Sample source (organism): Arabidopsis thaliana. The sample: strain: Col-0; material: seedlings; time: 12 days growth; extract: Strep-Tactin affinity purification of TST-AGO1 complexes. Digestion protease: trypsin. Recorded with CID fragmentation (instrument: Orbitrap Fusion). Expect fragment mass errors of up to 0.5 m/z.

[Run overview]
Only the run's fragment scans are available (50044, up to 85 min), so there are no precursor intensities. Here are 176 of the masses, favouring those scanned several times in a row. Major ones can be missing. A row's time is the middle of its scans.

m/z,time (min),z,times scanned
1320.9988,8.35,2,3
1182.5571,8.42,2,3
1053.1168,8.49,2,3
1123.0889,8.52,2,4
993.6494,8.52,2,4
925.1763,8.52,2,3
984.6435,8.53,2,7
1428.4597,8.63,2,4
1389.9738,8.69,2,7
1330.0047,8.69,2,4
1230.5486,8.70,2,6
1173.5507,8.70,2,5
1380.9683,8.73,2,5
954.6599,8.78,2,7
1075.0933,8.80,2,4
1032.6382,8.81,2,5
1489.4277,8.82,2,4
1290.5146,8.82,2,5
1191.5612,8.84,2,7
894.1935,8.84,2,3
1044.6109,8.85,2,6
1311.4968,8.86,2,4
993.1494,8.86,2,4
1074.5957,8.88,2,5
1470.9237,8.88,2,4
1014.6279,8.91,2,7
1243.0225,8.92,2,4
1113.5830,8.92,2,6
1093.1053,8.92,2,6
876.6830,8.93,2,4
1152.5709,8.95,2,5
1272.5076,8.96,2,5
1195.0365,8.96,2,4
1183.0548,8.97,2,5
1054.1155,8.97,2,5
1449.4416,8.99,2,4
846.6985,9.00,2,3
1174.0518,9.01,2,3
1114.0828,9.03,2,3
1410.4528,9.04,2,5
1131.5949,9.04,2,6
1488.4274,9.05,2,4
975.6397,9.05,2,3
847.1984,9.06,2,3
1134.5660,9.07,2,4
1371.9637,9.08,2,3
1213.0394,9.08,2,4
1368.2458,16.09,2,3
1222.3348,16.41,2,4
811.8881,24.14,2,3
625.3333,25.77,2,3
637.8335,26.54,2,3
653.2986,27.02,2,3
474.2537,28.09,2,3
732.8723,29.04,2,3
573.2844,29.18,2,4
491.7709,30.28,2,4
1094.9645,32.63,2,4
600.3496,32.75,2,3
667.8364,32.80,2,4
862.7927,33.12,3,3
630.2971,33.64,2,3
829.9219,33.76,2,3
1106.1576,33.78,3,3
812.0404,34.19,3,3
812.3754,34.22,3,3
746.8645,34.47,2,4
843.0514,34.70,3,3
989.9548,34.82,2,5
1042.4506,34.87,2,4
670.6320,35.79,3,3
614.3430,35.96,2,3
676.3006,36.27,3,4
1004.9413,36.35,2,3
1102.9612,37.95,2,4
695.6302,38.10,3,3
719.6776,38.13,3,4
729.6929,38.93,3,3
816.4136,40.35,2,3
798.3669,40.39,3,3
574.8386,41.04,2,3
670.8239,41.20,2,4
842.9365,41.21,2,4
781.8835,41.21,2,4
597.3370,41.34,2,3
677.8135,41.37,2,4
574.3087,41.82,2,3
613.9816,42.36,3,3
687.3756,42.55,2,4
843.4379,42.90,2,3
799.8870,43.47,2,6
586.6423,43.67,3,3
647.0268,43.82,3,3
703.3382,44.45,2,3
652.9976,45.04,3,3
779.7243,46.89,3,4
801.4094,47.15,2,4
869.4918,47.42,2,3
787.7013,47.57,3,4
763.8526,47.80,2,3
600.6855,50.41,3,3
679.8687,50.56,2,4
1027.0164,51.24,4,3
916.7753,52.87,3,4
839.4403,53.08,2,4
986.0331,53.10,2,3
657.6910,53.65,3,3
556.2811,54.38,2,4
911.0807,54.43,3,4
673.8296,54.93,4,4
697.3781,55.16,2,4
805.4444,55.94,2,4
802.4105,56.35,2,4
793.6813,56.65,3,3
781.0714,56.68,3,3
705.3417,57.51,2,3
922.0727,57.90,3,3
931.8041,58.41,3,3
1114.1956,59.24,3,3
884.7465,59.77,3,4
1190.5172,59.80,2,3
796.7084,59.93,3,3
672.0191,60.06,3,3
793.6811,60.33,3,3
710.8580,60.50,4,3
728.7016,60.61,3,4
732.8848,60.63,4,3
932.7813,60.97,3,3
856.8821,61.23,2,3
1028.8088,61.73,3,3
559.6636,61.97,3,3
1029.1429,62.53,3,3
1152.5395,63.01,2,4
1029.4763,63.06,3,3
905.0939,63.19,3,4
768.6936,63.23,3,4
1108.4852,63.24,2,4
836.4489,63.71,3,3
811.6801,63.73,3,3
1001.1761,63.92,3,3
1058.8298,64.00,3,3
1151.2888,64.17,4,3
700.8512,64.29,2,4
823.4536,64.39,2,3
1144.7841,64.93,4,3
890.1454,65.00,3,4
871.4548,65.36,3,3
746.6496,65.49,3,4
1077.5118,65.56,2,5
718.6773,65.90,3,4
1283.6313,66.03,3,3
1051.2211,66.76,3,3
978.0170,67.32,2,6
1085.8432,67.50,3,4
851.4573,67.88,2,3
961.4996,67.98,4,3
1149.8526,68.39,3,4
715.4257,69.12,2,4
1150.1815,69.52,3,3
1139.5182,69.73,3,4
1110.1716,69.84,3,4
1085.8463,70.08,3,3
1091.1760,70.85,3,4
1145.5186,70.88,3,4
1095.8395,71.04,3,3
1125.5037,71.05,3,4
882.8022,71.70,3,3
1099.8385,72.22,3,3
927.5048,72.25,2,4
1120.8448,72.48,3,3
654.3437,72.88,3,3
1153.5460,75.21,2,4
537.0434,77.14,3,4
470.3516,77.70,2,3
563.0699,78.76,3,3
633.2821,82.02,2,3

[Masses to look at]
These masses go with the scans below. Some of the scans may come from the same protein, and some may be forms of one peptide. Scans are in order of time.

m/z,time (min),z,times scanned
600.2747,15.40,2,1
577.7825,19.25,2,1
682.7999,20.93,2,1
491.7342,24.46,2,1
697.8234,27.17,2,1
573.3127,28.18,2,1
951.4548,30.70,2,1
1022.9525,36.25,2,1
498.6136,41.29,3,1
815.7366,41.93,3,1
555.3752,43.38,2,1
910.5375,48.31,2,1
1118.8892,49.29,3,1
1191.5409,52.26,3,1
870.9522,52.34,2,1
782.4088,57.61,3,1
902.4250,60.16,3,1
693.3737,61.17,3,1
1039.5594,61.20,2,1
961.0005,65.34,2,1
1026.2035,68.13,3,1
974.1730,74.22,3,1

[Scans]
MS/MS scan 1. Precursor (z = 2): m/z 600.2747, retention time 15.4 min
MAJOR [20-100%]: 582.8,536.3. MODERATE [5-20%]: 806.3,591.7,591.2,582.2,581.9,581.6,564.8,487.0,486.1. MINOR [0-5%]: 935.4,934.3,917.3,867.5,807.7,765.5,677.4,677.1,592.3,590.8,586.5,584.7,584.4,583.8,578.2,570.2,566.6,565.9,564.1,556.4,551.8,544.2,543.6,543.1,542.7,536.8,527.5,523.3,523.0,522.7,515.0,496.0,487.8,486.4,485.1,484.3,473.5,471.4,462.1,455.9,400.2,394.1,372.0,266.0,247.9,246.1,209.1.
Peaks accounted for:
- y6+, 677.1
- y7+ +E, 806.3
- y8+ +Q, 934.3
- y9++ +H, 536.3
- y10++ +G, 564.8
- b3+ +AGH, 266.0
- b4+ +Q, 394.1
- precursor-H2O++, 591.2
- y8+ isotope, 935.4
Sequences that fit:
1. AGHQENTSEAR, probability 0.99

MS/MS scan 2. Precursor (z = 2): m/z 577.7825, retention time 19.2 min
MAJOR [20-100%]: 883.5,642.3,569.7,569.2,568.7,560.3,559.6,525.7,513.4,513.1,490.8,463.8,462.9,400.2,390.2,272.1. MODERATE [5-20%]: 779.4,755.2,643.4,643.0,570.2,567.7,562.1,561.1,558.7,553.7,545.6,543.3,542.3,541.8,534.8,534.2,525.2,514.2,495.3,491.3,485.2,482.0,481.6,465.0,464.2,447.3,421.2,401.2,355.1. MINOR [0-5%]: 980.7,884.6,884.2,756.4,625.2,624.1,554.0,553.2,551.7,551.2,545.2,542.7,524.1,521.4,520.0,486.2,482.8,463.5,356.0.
Peaks accounted for:
- y2+ +PR, 272.1
- y3+ +Q, 400.2
- y4+ +I, 513.4
- y5+ +E, 642.3
- y6+ +H, 779.4
- y6++, 390.2
- y7++ +N, 447.3
- y9++ +SS, 534.2
- b7+, 755.2
- b8+ +Q, 883.5
- y9-H2O++, 525.2
- b6-H2O+, 624.1
- a5+, 485.2
- y8++ or b9++, 490.8
- precursor-H2O++, 569.2
- y3+ isotope, 401.2
- b7+ isotope, 756.4
Sequences that fit:
1. SSSNHEIQPR, probability 0.99

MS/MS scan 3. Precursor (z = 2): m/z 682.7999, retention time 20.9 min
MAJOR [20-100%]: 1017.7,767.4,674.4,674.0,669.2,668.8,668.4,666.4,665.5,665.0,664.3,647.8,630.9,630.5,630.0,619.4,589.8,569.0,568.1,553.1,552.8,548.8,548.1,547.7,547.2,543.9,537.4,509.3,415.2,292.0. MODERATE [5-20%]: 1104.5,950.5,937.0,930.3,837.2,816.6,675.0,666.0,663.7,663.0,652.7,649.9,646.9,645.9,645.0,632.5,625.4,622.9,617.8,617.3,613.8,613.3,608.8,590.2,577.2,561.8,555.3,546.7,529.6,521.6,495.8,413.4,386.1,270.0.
Peaks accounted for:
- y4+, 415.2
- y6+ +HN, 666.4
- y7+ +T, 767.4
- y8+ +Y, 930.3
- y9+ +S, 1017.7
- y9++, 509.3
- y11++ +ES, 617.3
- b8+, 950.5
- y10++ or b10++, 552.8
- y10+ or b10+, 1104.5
- precursor-H2O++, 674.0
Sequences that fit:
1. MESSYTHNGPNK, probability 0.99

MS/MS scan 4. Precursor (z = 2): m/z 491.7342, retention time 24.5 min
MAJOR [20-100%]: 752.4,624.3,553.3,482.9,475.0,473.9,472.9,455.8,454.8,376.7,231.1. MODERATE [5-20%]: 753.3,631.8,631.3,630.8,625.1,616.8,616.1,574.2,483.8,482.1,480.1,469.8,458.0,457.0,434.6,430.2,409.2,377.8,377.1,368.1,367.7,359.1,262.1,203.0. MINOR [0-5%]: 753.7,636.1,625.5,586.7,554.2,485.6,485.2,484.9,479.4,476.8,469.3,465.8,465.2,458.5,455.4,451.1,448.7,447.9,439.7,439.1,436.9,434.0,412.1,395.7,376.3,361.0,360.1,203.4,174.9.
Peaks accounted for:
- y2+ +SR, 262.1
- y3+ +F, 409.2
- y5+ +GS, 553.3
- y6+ +A, 624.3
- y7+ +Q, 752.4
- y7++, 376.7
- b2+ +TE, 231.1
- b3+ +Q, 359.1
- b4+ +A, 430.2
- b6+ +GS, 574.2
- y7-H2O++, 367.7
- b4-H2O+, 412.1
- b5-H2O+, 469.3
- a2+, 203.0
- precursor-H2O++, 482.9
- b3+ isotope, 360.1
- y5+ isotope, 554.2
- y6+ isotope, 625.1
- y7+ isotope, 753.3
Sequences that fit:
1. TEQAGSFSR, probability 0.99

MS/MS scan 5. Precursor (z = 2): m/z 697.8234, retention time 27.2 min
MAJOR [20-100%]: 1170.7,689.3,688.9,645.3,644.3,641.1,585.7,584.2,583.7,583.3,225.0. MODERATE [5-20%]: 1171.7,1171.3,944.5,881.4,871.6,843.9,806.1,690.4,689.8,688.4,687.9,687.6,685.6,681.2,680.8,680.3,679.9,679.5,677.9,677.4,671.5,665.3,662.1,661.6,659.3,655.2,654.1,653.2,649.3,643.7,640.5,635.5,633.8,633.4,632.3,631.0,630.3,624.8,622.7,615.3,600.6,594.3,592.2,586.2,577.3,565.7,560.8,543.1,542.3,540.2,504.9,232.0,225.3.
Peaks accounted for:
- y4+, 540.2
- y5+ +T, 641.1
- y8+ +TMA, 944.5
- y10+ +PE, 1170.7
- y10++, 585.7
- b2+ +SH, 225.0
- y11-H2O++, 645.3
- b6-H2O+, 665.3
- a6+, 655.2
- precursor-H2O++, 688.9
Sequences that fit:
1. SHPETMATTTYR, probability 0.99

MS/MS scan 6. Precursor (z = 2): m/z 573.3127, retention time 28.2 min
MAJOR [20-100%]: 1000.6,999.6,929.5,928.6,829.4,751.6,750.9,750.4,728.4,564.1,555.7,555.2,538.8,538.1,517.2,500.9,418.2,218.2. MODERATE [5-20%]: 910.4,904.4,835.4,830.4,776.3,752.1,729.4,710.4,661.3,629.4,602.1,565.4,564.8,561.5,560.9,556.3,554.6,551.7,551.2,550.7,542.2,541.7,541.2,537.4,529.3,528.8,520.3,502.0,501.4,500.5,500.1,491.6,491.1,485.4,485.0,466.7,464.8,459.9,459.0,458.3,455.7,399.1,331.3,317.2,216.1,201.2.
Peaks accounted for:
- y2+ +AQ, 218.2
- y3+ +V, 317.2
- y4+ +T, 418.2
- y5+ +V, 517.2
- y7+ +GS, 661.3
- y8+ +D, 776.3
- y9+ +Q, 904.4
- b4+, 485.4
- b5+ +G, 542.2
- b6+ +S, 629.4
- b7+ +V, 728.4
- b8+ +T, 829.4
- b9+ +V, 928.6
- b10+ +A, 999.6
- b10++, 500.5
- y2-NH3+, 201.2
- b7-H2O+, 710.4
- b9-H2O+, 910.4
- precursor-H2O++, 564.1
- b7+ isotope, 729.4
- b8+ isotope, 830.4
- b9+ isotope, 929.5
- b10+ isotope, 1000.6
Sequences that fit:
1. LKQDGSVTVAQ, probability 0.99

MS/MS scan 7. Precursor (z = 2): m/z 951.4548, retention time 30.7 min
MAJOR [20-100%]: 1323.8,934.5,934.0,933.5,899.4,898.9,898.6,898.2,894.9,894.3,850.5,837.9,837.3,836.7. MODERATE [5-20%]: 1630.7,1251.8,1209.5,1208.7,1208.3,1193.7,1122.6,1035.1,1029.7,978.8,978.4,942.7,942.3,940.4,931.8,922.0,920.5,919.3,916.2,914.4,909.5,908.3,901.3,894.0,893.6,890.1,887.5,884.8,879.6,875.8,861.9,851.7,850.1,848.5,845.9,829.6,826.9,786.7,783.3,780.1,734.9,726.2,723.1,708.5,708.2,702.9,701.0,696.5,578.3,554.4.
Peaks accounted for:
- y6+, 696.5
- y8+ +PG, 850.5
- y9+ +K, 978.4
- y10++ +E, 554.4
- y11+ +T, 1208.7
- y12+ +D, 1323.8
- y16++, 879.6
- b16+, 1630.7
- y17-H2O++, 898.9
- precursor-H2O++, 942.7
Sequences that fit:
1. SGSISFDTEKPGHTGEPR, probability 0.99

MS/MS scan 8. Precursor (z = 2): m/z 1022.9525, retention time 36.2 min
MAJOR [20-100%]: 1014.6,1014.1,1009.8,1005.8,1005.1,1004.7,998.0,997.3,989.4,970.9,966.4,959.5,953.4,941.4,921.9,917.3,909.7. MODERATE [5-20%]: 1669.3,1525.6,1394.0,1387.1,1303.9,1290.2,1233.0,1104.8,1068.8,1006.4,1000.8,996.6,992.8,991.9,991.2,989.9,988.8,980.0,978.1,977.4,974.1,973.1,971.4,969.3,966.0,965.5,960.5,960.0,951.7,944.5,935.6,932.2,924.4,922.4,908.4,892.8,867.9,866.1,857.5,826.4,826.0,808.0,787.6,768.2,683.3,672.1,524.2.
Peaks accounted for: nothing assigned
Sequences that fit: no reliable match

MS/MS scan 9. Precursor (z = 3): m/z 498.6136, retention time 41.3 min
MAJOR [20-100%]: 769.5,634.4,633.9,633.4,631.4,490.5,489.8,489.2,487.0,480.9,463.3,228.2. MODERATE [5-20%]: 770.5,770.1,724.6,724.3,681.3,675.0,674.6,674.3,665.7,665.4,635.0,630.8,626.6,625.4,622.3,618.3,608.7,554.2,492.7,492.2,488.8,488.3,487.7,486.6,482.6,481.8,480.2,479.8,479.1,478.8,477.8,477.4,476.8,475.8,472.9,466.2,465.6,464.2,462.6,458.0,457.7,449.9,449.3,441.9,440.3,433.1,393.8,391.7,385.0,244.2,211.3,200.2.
Peaks accounted for:
- y6+, 681.3
- y7++ +T, 391.7
- y8++ +D, 449.3
- b8++, 489.2
- b11++ +KGV, 631.4
- b12++ +S, 674.3
- b8-H2O++, 479.8
- b12-H2O++, 665.4
- precursor-H2O+++, 492.7
Sequences that fit:
1. LKELIDTYKGVSQ, probability 0.90

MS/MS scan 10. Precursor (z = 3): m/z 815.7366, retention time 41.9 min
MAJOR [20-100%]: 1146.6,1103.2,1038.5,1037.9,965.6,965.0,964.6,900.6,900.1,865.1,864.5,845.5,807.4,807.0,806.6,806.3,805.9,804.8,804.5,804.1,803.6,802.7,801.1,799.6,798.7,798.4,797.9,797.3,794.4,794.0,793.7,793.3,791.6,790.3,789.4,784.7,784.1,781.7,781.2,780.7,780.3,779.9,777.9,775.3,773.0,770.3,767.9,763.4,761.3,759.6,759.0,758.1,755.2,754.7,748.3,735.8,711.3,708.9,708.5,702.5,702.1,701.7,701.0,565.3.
Peaks accounted for:
- y8+, 845.5
- y17++, 864.5
- y18++ +A, 900.1
- y19++ +E, 964.6
- b16++, 801.1
Sequences that fit:
1. GPSEFEANGSHGTDTLSLKGELAK, probability 0.90

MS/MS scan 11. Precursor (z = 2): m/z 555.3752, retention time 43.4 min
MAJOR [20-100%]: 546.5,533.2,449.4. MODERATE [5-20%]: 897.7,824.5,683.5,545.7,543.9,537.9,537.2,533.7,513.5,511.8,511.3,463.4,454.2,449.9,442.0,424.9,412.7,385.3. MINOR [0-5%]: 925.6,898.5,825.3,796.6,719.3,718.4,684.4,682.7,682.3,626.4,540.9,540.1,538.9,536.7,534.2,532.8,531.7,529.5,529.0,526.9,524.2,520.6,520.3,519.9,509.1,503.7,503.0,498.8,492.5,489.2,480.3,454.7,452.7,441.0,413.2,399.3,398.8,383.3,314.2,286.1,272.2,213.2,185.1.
Peaks accounted for:
- y3+ +PIR, 385.3
- y4+ +K, 513.5
- y5+ +I, 626.4
- y6+ +G, 683.5
- y7+ +L, 796.6
- y8+ +T, 897.7
- y8++, 449.4
- b2+ +LV, 213.2
- b3+ +T, 314.2
- precursor-H2O++, 546.5
- y6+ isotope, 684.4
- y8+ isotope, 898.5
Sequences that fit:
1. LVTLGIKPIR, probability 0.99

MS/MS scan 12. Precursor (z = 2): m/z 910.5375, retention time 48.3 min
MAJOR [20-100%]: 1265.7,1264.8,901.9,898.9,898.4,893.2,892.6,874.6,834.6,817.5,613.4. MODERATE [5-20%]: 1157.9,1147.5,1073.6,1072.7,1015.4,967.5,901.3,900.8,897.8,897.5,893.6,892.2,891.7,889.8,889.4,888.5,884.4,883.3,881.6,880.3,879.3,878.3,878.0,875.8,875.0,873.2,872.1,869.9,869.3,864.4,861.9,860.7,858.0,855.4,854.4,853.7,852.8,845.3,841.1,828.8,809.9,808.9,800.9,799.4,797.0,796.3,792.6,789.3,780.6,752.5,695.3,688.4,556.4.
Peaks accounted for:
- y7+, 613.4
- y9+ +IQ, 854.4
- y10+ +L, 967.5
- y13+ +PIS, 1264.8
- y6+ or b5+, 556.4
- precursor-H2O++, 901.9
- y9+ isotope, 855.4
- y13+ isotope, 1265.7
Sequences that fit:
1. SVLQKPISLIQGPPGTGK, probability 0.90

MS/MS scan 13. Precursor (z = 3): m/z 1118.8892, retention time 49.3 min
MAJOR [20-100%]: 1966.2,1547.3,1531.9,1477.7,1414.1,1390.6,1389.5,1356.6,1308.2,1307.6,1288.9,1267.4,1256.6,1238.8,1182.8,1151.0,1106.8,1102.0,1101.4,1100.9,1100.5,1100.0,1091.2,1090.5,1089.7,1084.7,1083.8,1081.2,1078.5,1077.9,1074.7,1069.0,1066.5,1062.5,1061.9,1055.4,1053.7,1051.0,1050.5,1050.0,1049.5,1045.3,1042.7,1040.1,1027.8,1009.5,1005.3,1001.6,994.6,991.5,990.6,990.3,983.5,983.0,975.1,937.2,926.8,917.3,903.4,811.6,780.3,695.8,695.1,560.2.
Peaks accounted for:
- y7+, 780.3
- y9+ +PL, 990.3
- y13+, 1390.6
- y19++, 1001.6
- y20++ +P, 1050.0
- y21++ +T, 1100.5
- y22++ +T, 1151.0
- y25++ +ANQ, 1307.6
- y27++ +LV, 1414.1
- y28++ +Q, 1477.7
- b12+, 1256.6
- b18++, 926.8
- b19++ +I, 983.0
- b27++, 1389.5
- b30++ +NSD, 1547.3
- y5-H2O+ or y10++, 560.2
- b21-NH3++ or b21-H2O++, 1066.5
Sequences that fit:
1. AESLQLVANQTTPKPGSEIPSSQ(+0.98)PLDSNSDSR, probability 0.45
2. AESLQLVANQTTPKPGSEIPSSQPLDSNSDSR as its M+1 isotope, probability 0.25
3. AESLQLVANQTTPKPGSEIPSSQPLDSN(+0.98)SDSR, probability 0.10

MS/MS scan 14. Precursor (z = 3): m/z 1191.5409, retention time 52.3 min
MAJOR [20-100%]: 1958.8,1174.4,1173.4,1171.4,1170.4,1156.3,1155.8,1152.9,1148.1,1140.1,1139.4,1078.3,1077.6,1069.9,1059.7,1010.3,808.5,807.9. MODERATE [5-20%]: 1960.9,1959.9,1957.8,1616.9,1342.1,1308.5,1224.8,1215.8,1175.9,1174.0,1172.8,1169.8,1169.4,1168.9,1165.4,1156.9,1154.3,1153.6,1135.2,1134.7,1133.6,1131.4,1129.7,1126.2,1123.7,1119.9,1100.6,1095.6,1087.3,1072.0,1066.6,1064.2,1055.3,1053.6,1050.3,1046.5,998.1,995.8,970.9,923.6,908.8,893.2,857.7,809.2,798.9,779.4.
Peaks accounted for:
- y17++, 807.9
- y18++ +V, 857.7
- y24++, 1170.4
- b8+, 779.4
- b9+ +N, 893.2
- b19+, 1958.8
- b22++ +PPI, 1133.6
- y12-H2O+, 1131.4
- y20++ or b19-H2O++, 970.9
- b19+ isotope, 1959.9
Sequences that fit:
1. GSGVYN(+0.98)LSNPNEQTGNPEVPPISASDDGGEAAASNR, probability 0.40
2. GSGVYNLSN(+0.98)PNEQTGNPEVPPISASDDGGEAAASNR, probability 0.05
The peaks do not settle the modification site.

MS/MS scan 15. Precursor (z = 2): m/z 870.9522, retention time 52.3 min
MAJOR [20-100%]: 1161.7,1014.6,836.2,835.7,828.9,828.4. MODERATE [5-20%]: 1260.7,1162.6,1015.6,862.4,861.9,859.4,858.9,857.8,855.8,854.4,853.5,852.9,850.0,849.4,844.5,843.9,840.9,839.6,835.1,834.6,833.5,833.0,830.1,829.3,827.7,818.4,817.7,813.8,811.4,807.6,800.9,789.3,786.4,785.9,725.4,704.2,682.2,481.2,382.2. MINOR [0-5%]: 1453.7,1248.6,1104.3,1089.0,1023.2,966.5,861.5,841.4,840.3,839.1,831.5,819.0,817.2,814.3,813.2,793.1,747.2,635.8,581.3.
Peaks accounted for:
- y6+, 789.3
- y8+ +PK, 1014.6
- y9+ +F, 1161.7
- y9++, 581.3
- y10+ +V, 1260.7
- y12++ +YF, 785.9
- b4+, 481.2
- b12+, 1453.7
- precursor-H2O++, 861.9
- y8+ isotope, 1015.6
- y9+ isotope, 1162.6
Sequences that fit:
1. VAYFVFPKEENELR, probability 0.90

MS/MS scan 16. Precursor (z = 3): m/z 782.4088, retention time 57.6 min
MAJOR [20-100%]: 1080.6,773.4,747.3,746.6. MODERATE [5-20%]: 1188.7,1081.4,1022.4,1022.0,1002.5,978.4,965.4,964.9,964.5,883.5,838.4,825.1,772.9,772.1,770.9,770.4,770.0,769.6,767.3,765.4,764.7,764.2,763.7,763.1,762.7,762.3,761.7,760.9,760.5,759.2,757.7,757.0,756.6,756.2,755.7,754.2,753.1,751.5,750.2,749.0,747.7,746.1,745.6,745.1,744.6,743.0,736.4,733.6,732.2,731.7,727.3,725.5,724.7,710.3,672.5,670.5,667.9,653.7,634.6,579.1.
Peaks accounted for:
- y7+, 670.5
- y9+ +VN, 883.5
- y14++, 764.2
- y18++, 978.4
- b9+, 1002.5
- b10+ +W, 1188.7
- b12++ +NC(+57.02), 732.2
- y8-NH3+, 767.3
Sequences that fit:
1. LYIGKNEALWNC(+57.02)VNPLGANAK, probability 0.90

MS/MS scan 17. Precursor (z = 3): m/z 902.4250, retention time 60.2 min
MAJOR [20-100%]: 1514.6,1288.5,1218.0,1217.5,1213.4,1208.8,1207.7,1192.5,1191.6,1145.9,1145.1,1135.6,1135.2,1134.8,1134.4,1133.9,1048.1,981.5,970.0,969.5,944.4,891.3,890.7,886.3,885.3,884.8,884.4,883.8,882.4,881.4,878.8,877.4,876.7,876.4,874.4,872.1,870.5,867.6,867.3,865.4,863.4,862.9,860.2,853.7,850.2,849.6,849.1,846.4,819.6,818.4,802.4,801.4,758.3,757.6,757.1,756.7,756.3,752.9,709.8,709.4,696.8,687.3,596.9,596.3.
Peaks accounted for:
- y7+, 818.4
- y8+ +Y, 981.5
- y10+ +PI, 1191.6
- y12++ +PE, 709.4
- y13++ +S, 752.9
- y15++ +VD, 860.2
- b12+, 1288.5
- b14+ +PE, 1514.6
- b16++ +PI, 862.9
- b17++ +Y, 944.4
- b22++, 1218.0
- y7-NH3+ or y14-H2O++, 801.4
- y7+ isotope, 819.6
- y10+ isotope, 1192.5
Sequences that fit:
1. NDNSHGTNFVDSPEPIYGTQFLPR, probability 0.90

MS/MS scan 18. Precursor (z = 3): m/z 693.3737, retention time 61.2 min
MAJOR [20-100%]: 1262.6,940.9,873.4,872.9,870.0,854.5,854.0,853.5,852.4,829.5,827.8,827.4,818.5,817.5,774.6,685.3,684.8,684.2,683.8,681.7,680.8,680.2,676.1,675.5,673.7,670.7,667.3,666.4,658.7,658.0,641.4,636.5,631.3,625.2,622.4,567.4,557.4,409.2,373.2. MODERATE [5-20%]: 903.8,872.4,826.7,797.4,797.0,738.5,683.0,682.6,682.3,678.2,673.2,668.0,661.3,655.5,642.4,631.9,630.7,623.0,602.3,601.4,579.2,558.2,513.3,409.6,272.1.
Peaks accounted for:
- y3+ +PTR, 373.2
- y5+ +AI, 557.4
- y7+ +PY, 817.5
- y7++, 409.2
- b6+, 641.4
- b7+ +P, 738.5
- b9+ +GG, 852.4
- b12++ +PPS, 567.4
- b13++ +Q, 631.3
- b14++ +P, 680.2
- b16++ +YA, 797.0
- b13-H2O++, 622.4
- y7+ isotope, 818.5
Sequences that fit:
1. VPLSPFPGGPPSQPYAIPTR, probability 0.90

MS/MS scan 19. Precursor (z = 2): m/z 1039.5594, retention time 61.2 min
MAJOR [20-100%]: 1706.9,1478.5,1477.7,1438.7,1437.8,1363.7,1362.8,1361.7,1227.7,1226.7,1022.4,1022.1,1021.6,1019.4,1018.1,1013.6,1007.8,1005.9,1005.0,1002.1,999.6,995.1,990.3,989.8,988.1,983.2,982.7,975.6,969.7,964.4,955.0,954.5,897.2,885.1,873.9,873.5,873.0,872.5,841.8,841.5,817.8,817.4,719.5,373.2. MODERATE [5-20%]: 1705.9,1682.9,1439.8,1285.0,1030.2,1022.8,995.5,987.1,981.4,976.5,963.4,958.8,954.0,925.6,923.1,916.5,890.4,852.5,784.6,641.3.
The same neutral mass as scan 18, at another charge and at about the same time. Recurring here: scan 18's b6+, b9+, y3+ and y7+.
Peaks accounted for:
- y3+ +PTR, 373.2
- y7+, 817.4
- y11+, 1226.7
- y14+ +PGG, 1437.8
- y14++, 719.5
- y16++ +PF, 841.8
- y17++ +S, 885.1
- y19++ +PL, 990.3
- b6+, 641.3
- b9+ +PGG, 852.5
- b17+, 1705.9
- y11+ isotope, 1227.7
- y14+ isotope, 1438.7
Sequences that fit:
1. VPLSPFPGGPPSQPYAIPTR, probability 0.90

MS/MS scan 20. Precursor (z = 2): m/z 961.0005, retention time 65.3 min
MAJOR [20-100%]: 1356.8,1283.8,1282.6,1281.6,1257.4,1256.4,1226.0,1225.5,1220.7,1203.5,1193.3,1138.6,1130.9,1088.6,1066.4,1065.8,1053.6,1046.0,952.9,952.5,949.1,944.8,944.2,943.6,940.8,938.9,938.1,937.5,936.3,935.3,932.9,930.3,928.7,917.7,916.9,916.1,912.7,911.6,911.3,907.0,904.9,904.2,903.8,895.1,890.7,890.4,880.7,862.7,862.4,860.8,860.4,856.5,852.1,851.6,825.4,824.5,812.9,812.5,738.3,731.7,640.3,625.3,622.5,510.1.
Peaks accounted for:
- y4+, 510.1
- y5+ +D, 625.3
- y6+ +L, 738.3
- y7+ +I, 851.6
- y11+, 1281.6
- y14++ +QTL, 812.5
- y16++ +VV, 911.6
- b6+, 640.3
- b8+ +SE, 856.5
Sequences that fit:
1. VVVQTLSEVDILDDGYR, probability 0.99

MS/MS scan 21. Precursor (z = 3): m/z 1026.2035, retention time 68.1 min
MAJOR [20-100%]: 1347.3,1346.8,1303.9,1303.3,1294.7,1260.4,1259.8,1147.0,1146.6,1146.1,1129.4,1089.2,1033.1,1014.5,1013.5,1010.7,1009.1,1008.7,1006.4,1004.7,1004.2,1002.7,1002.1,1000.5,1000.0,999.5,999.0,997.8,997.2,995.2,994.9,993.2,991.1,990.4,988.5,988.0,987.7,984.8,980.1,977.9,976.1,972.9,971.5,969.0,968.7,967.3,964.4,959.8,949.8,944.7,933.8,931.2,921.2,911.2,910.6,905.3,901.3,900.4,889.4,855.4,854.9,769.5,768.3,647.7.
Peaks accounted for:
- y12+, 1294.7
- y16++, 854.9
- y18++ +QV, 969.0
- y20++ +LQ, 1089.2
- y21++ +N, 1146.6
- y23++ +NL, 1259.8
- y24++ +S, 1303.3
- y25++ +S, 1346.8
- b9+, 900.4
- b10+ +L, 1013.5
- b19++, 1004.7
- y9-NH3+, 905.3
Sequences that fit:
1. EGPTSSNLNLQQVSTILPQFKEGFGSVAK, probability 0.90

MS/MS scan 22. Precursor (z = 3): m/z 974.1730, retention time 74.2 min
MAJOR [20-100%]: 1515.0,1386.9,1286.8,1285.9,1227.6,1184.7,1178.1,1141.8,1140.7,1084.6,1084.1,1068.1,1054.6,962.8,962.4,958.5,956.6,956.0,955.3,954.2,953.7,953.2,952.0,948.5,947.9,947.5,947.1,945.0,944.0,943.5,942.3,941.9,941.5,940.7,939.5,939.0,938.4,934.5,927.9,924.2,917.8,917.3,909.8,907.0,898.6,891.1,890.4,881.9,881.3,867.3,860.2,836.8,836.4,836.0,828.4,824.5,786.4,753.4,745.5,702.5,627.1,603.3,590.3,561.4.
Peaks accounted for:
- y5+, 590.3
- y6+ +Y, 753.4
- y7+ +A, 824.5
- y11++, 627.1
- y16++, 890.4
- y17++ +L, 947.1
- y19++ +LQ, 1068.1
- b8+, 786.4
- b11+ +LQL, 1140.7
- b12+ +S, 1227.6
- b17++, 898.6
- b21++, 1084.1
- b9-H2O+ or y16-H2O++, 881.3
- b11+ isotope, 1141.8
Sequences that fit:
1. AESLSAQVLQLSAQLQQATQAYNGLMR as its M+1 isotope, probability 0.65
2. AESLSAQVLQLSAQLQQATQ(+0.98)AYNGLMR, probability 0.10
3. AESLSAQVLQLSAQLQ(+0.98)QATQAYNGLMR, probability 0.05
Either deamidation, or the instrument picked a heavier isotope.

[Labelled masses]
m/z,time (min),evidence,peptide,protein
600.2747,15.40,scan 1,AGHQENTSEAR,PVA11
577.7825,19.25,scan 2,SSSNHEIQPR,WRKY20
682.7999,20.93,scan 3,MESSYTHNGPNK,Endonuclease or glycosyl hydrolase (A0A654FJZ8)
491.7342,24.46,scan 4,TEQAGSFSR,MNC17.12
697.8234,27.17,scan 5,SHPETMATTTYR,RCF3
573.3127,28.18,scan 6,LKQDGSVTVAQ,MNC17.12
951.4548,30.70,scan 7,SGSISFDTEKPGHTGEPR,hypothetical protein (A0A7G2F177)
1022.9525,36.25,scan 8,unknown,-
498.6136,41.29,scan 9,LKELIDTYKGVSQ,SIR
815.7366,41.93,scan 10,GPSEFEANGSHGTDTLSLKGELAK,MNC17.12
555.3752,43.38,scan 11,LVTLGIKPIR,UPF1
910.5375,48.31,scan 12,SVLQKPISLIQGPPGTGK,UPF1
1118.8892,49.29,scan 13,AESLQLVANQTTPKPGSEIPSSQ(+0.98)PLDSNSDSR (modification uncertain),Endonuclease or glycosyl hydrolase (A0A654FJZ8)
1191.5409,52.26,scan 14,GSGVYN(+0.98)LSNPNEQTGNPEVPPISASDDGGEAAASNR (only a guess),"WRKY20, if the peptide is right"
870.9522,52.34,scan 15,VAYFVFPKEENELR,UPF1
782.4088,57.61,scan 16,LYIGKNEALWNC(+57.02)VNPLGANAK,Endonuclease or glycosyl hydrolase (A0A654FJZ8)
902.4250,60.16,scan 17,NDNSHGTNFVDSPEPIYGTQFLPR,SIR
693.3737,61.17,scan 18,VPLSPFPGGPPSQPYAIPTR,UPF1
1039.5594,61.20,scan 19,VPLSPFPGGPPSQPYAIPTR,UPF1
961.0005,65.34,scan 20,VVVQTLSEVDILDDGYR,WRKY20
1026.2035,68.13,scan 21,EGPTSSNLNLQQVSTILPQFKEGFGSVAK,RCF3
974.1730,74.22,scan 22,AESLSAQVLQLSAQLQQATQAYNGLMR as its M+1 isotope (uncertain),"MNC17.12, if the peptide is right"

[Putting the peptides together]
- Scans 2 and 20: 2 peptides of Probable WRKY transcription factor 20 (WRKY20, Q93WV0). These scans cover residues 369-385 and 444-453 of its 557 residues. Scan 14 may belong here too.
- Scans 3, 13 and 16: 3 peptides of Endonuclease or glycosyl hydrolase (AN1_LOCUS16600, A0A654FJZ8). These scans cover residues 183-214, 422-433 and 556-576 of its 673 residues.
- Scans 4, 6 and 10: 3 peptides of AT5g59210/mnc17_100 (MNC17.12, Q8RY08). These scans cover residues 345-377 and 424-434 of its 434 residues. Scan 22 may belong here too.
- Scans 5 and 21: 2 peptides of RNA-binding KH domain-containing protein RCF3 (RCF3, Q8W4B1). These scans cover residues 60-71 and 524-552 of its 652 residues.
- Scans 9 and 17: 2 peptides of Assimilatory sulfite reductase (ferredoxin), chloroplastic (SIR, Q9LZ66). These scans cover residues 261-284 and 630-642 of its 642 residues.
- Scans 11, 12, 15, 18 and 19: 4 peptides of Regulator of nonsense transcripts 1 homolog (UPF1, Q9FJR0). These scans cover residues 361-374, 499-516, 708-717 and 1002-1021 of its 1254 residues.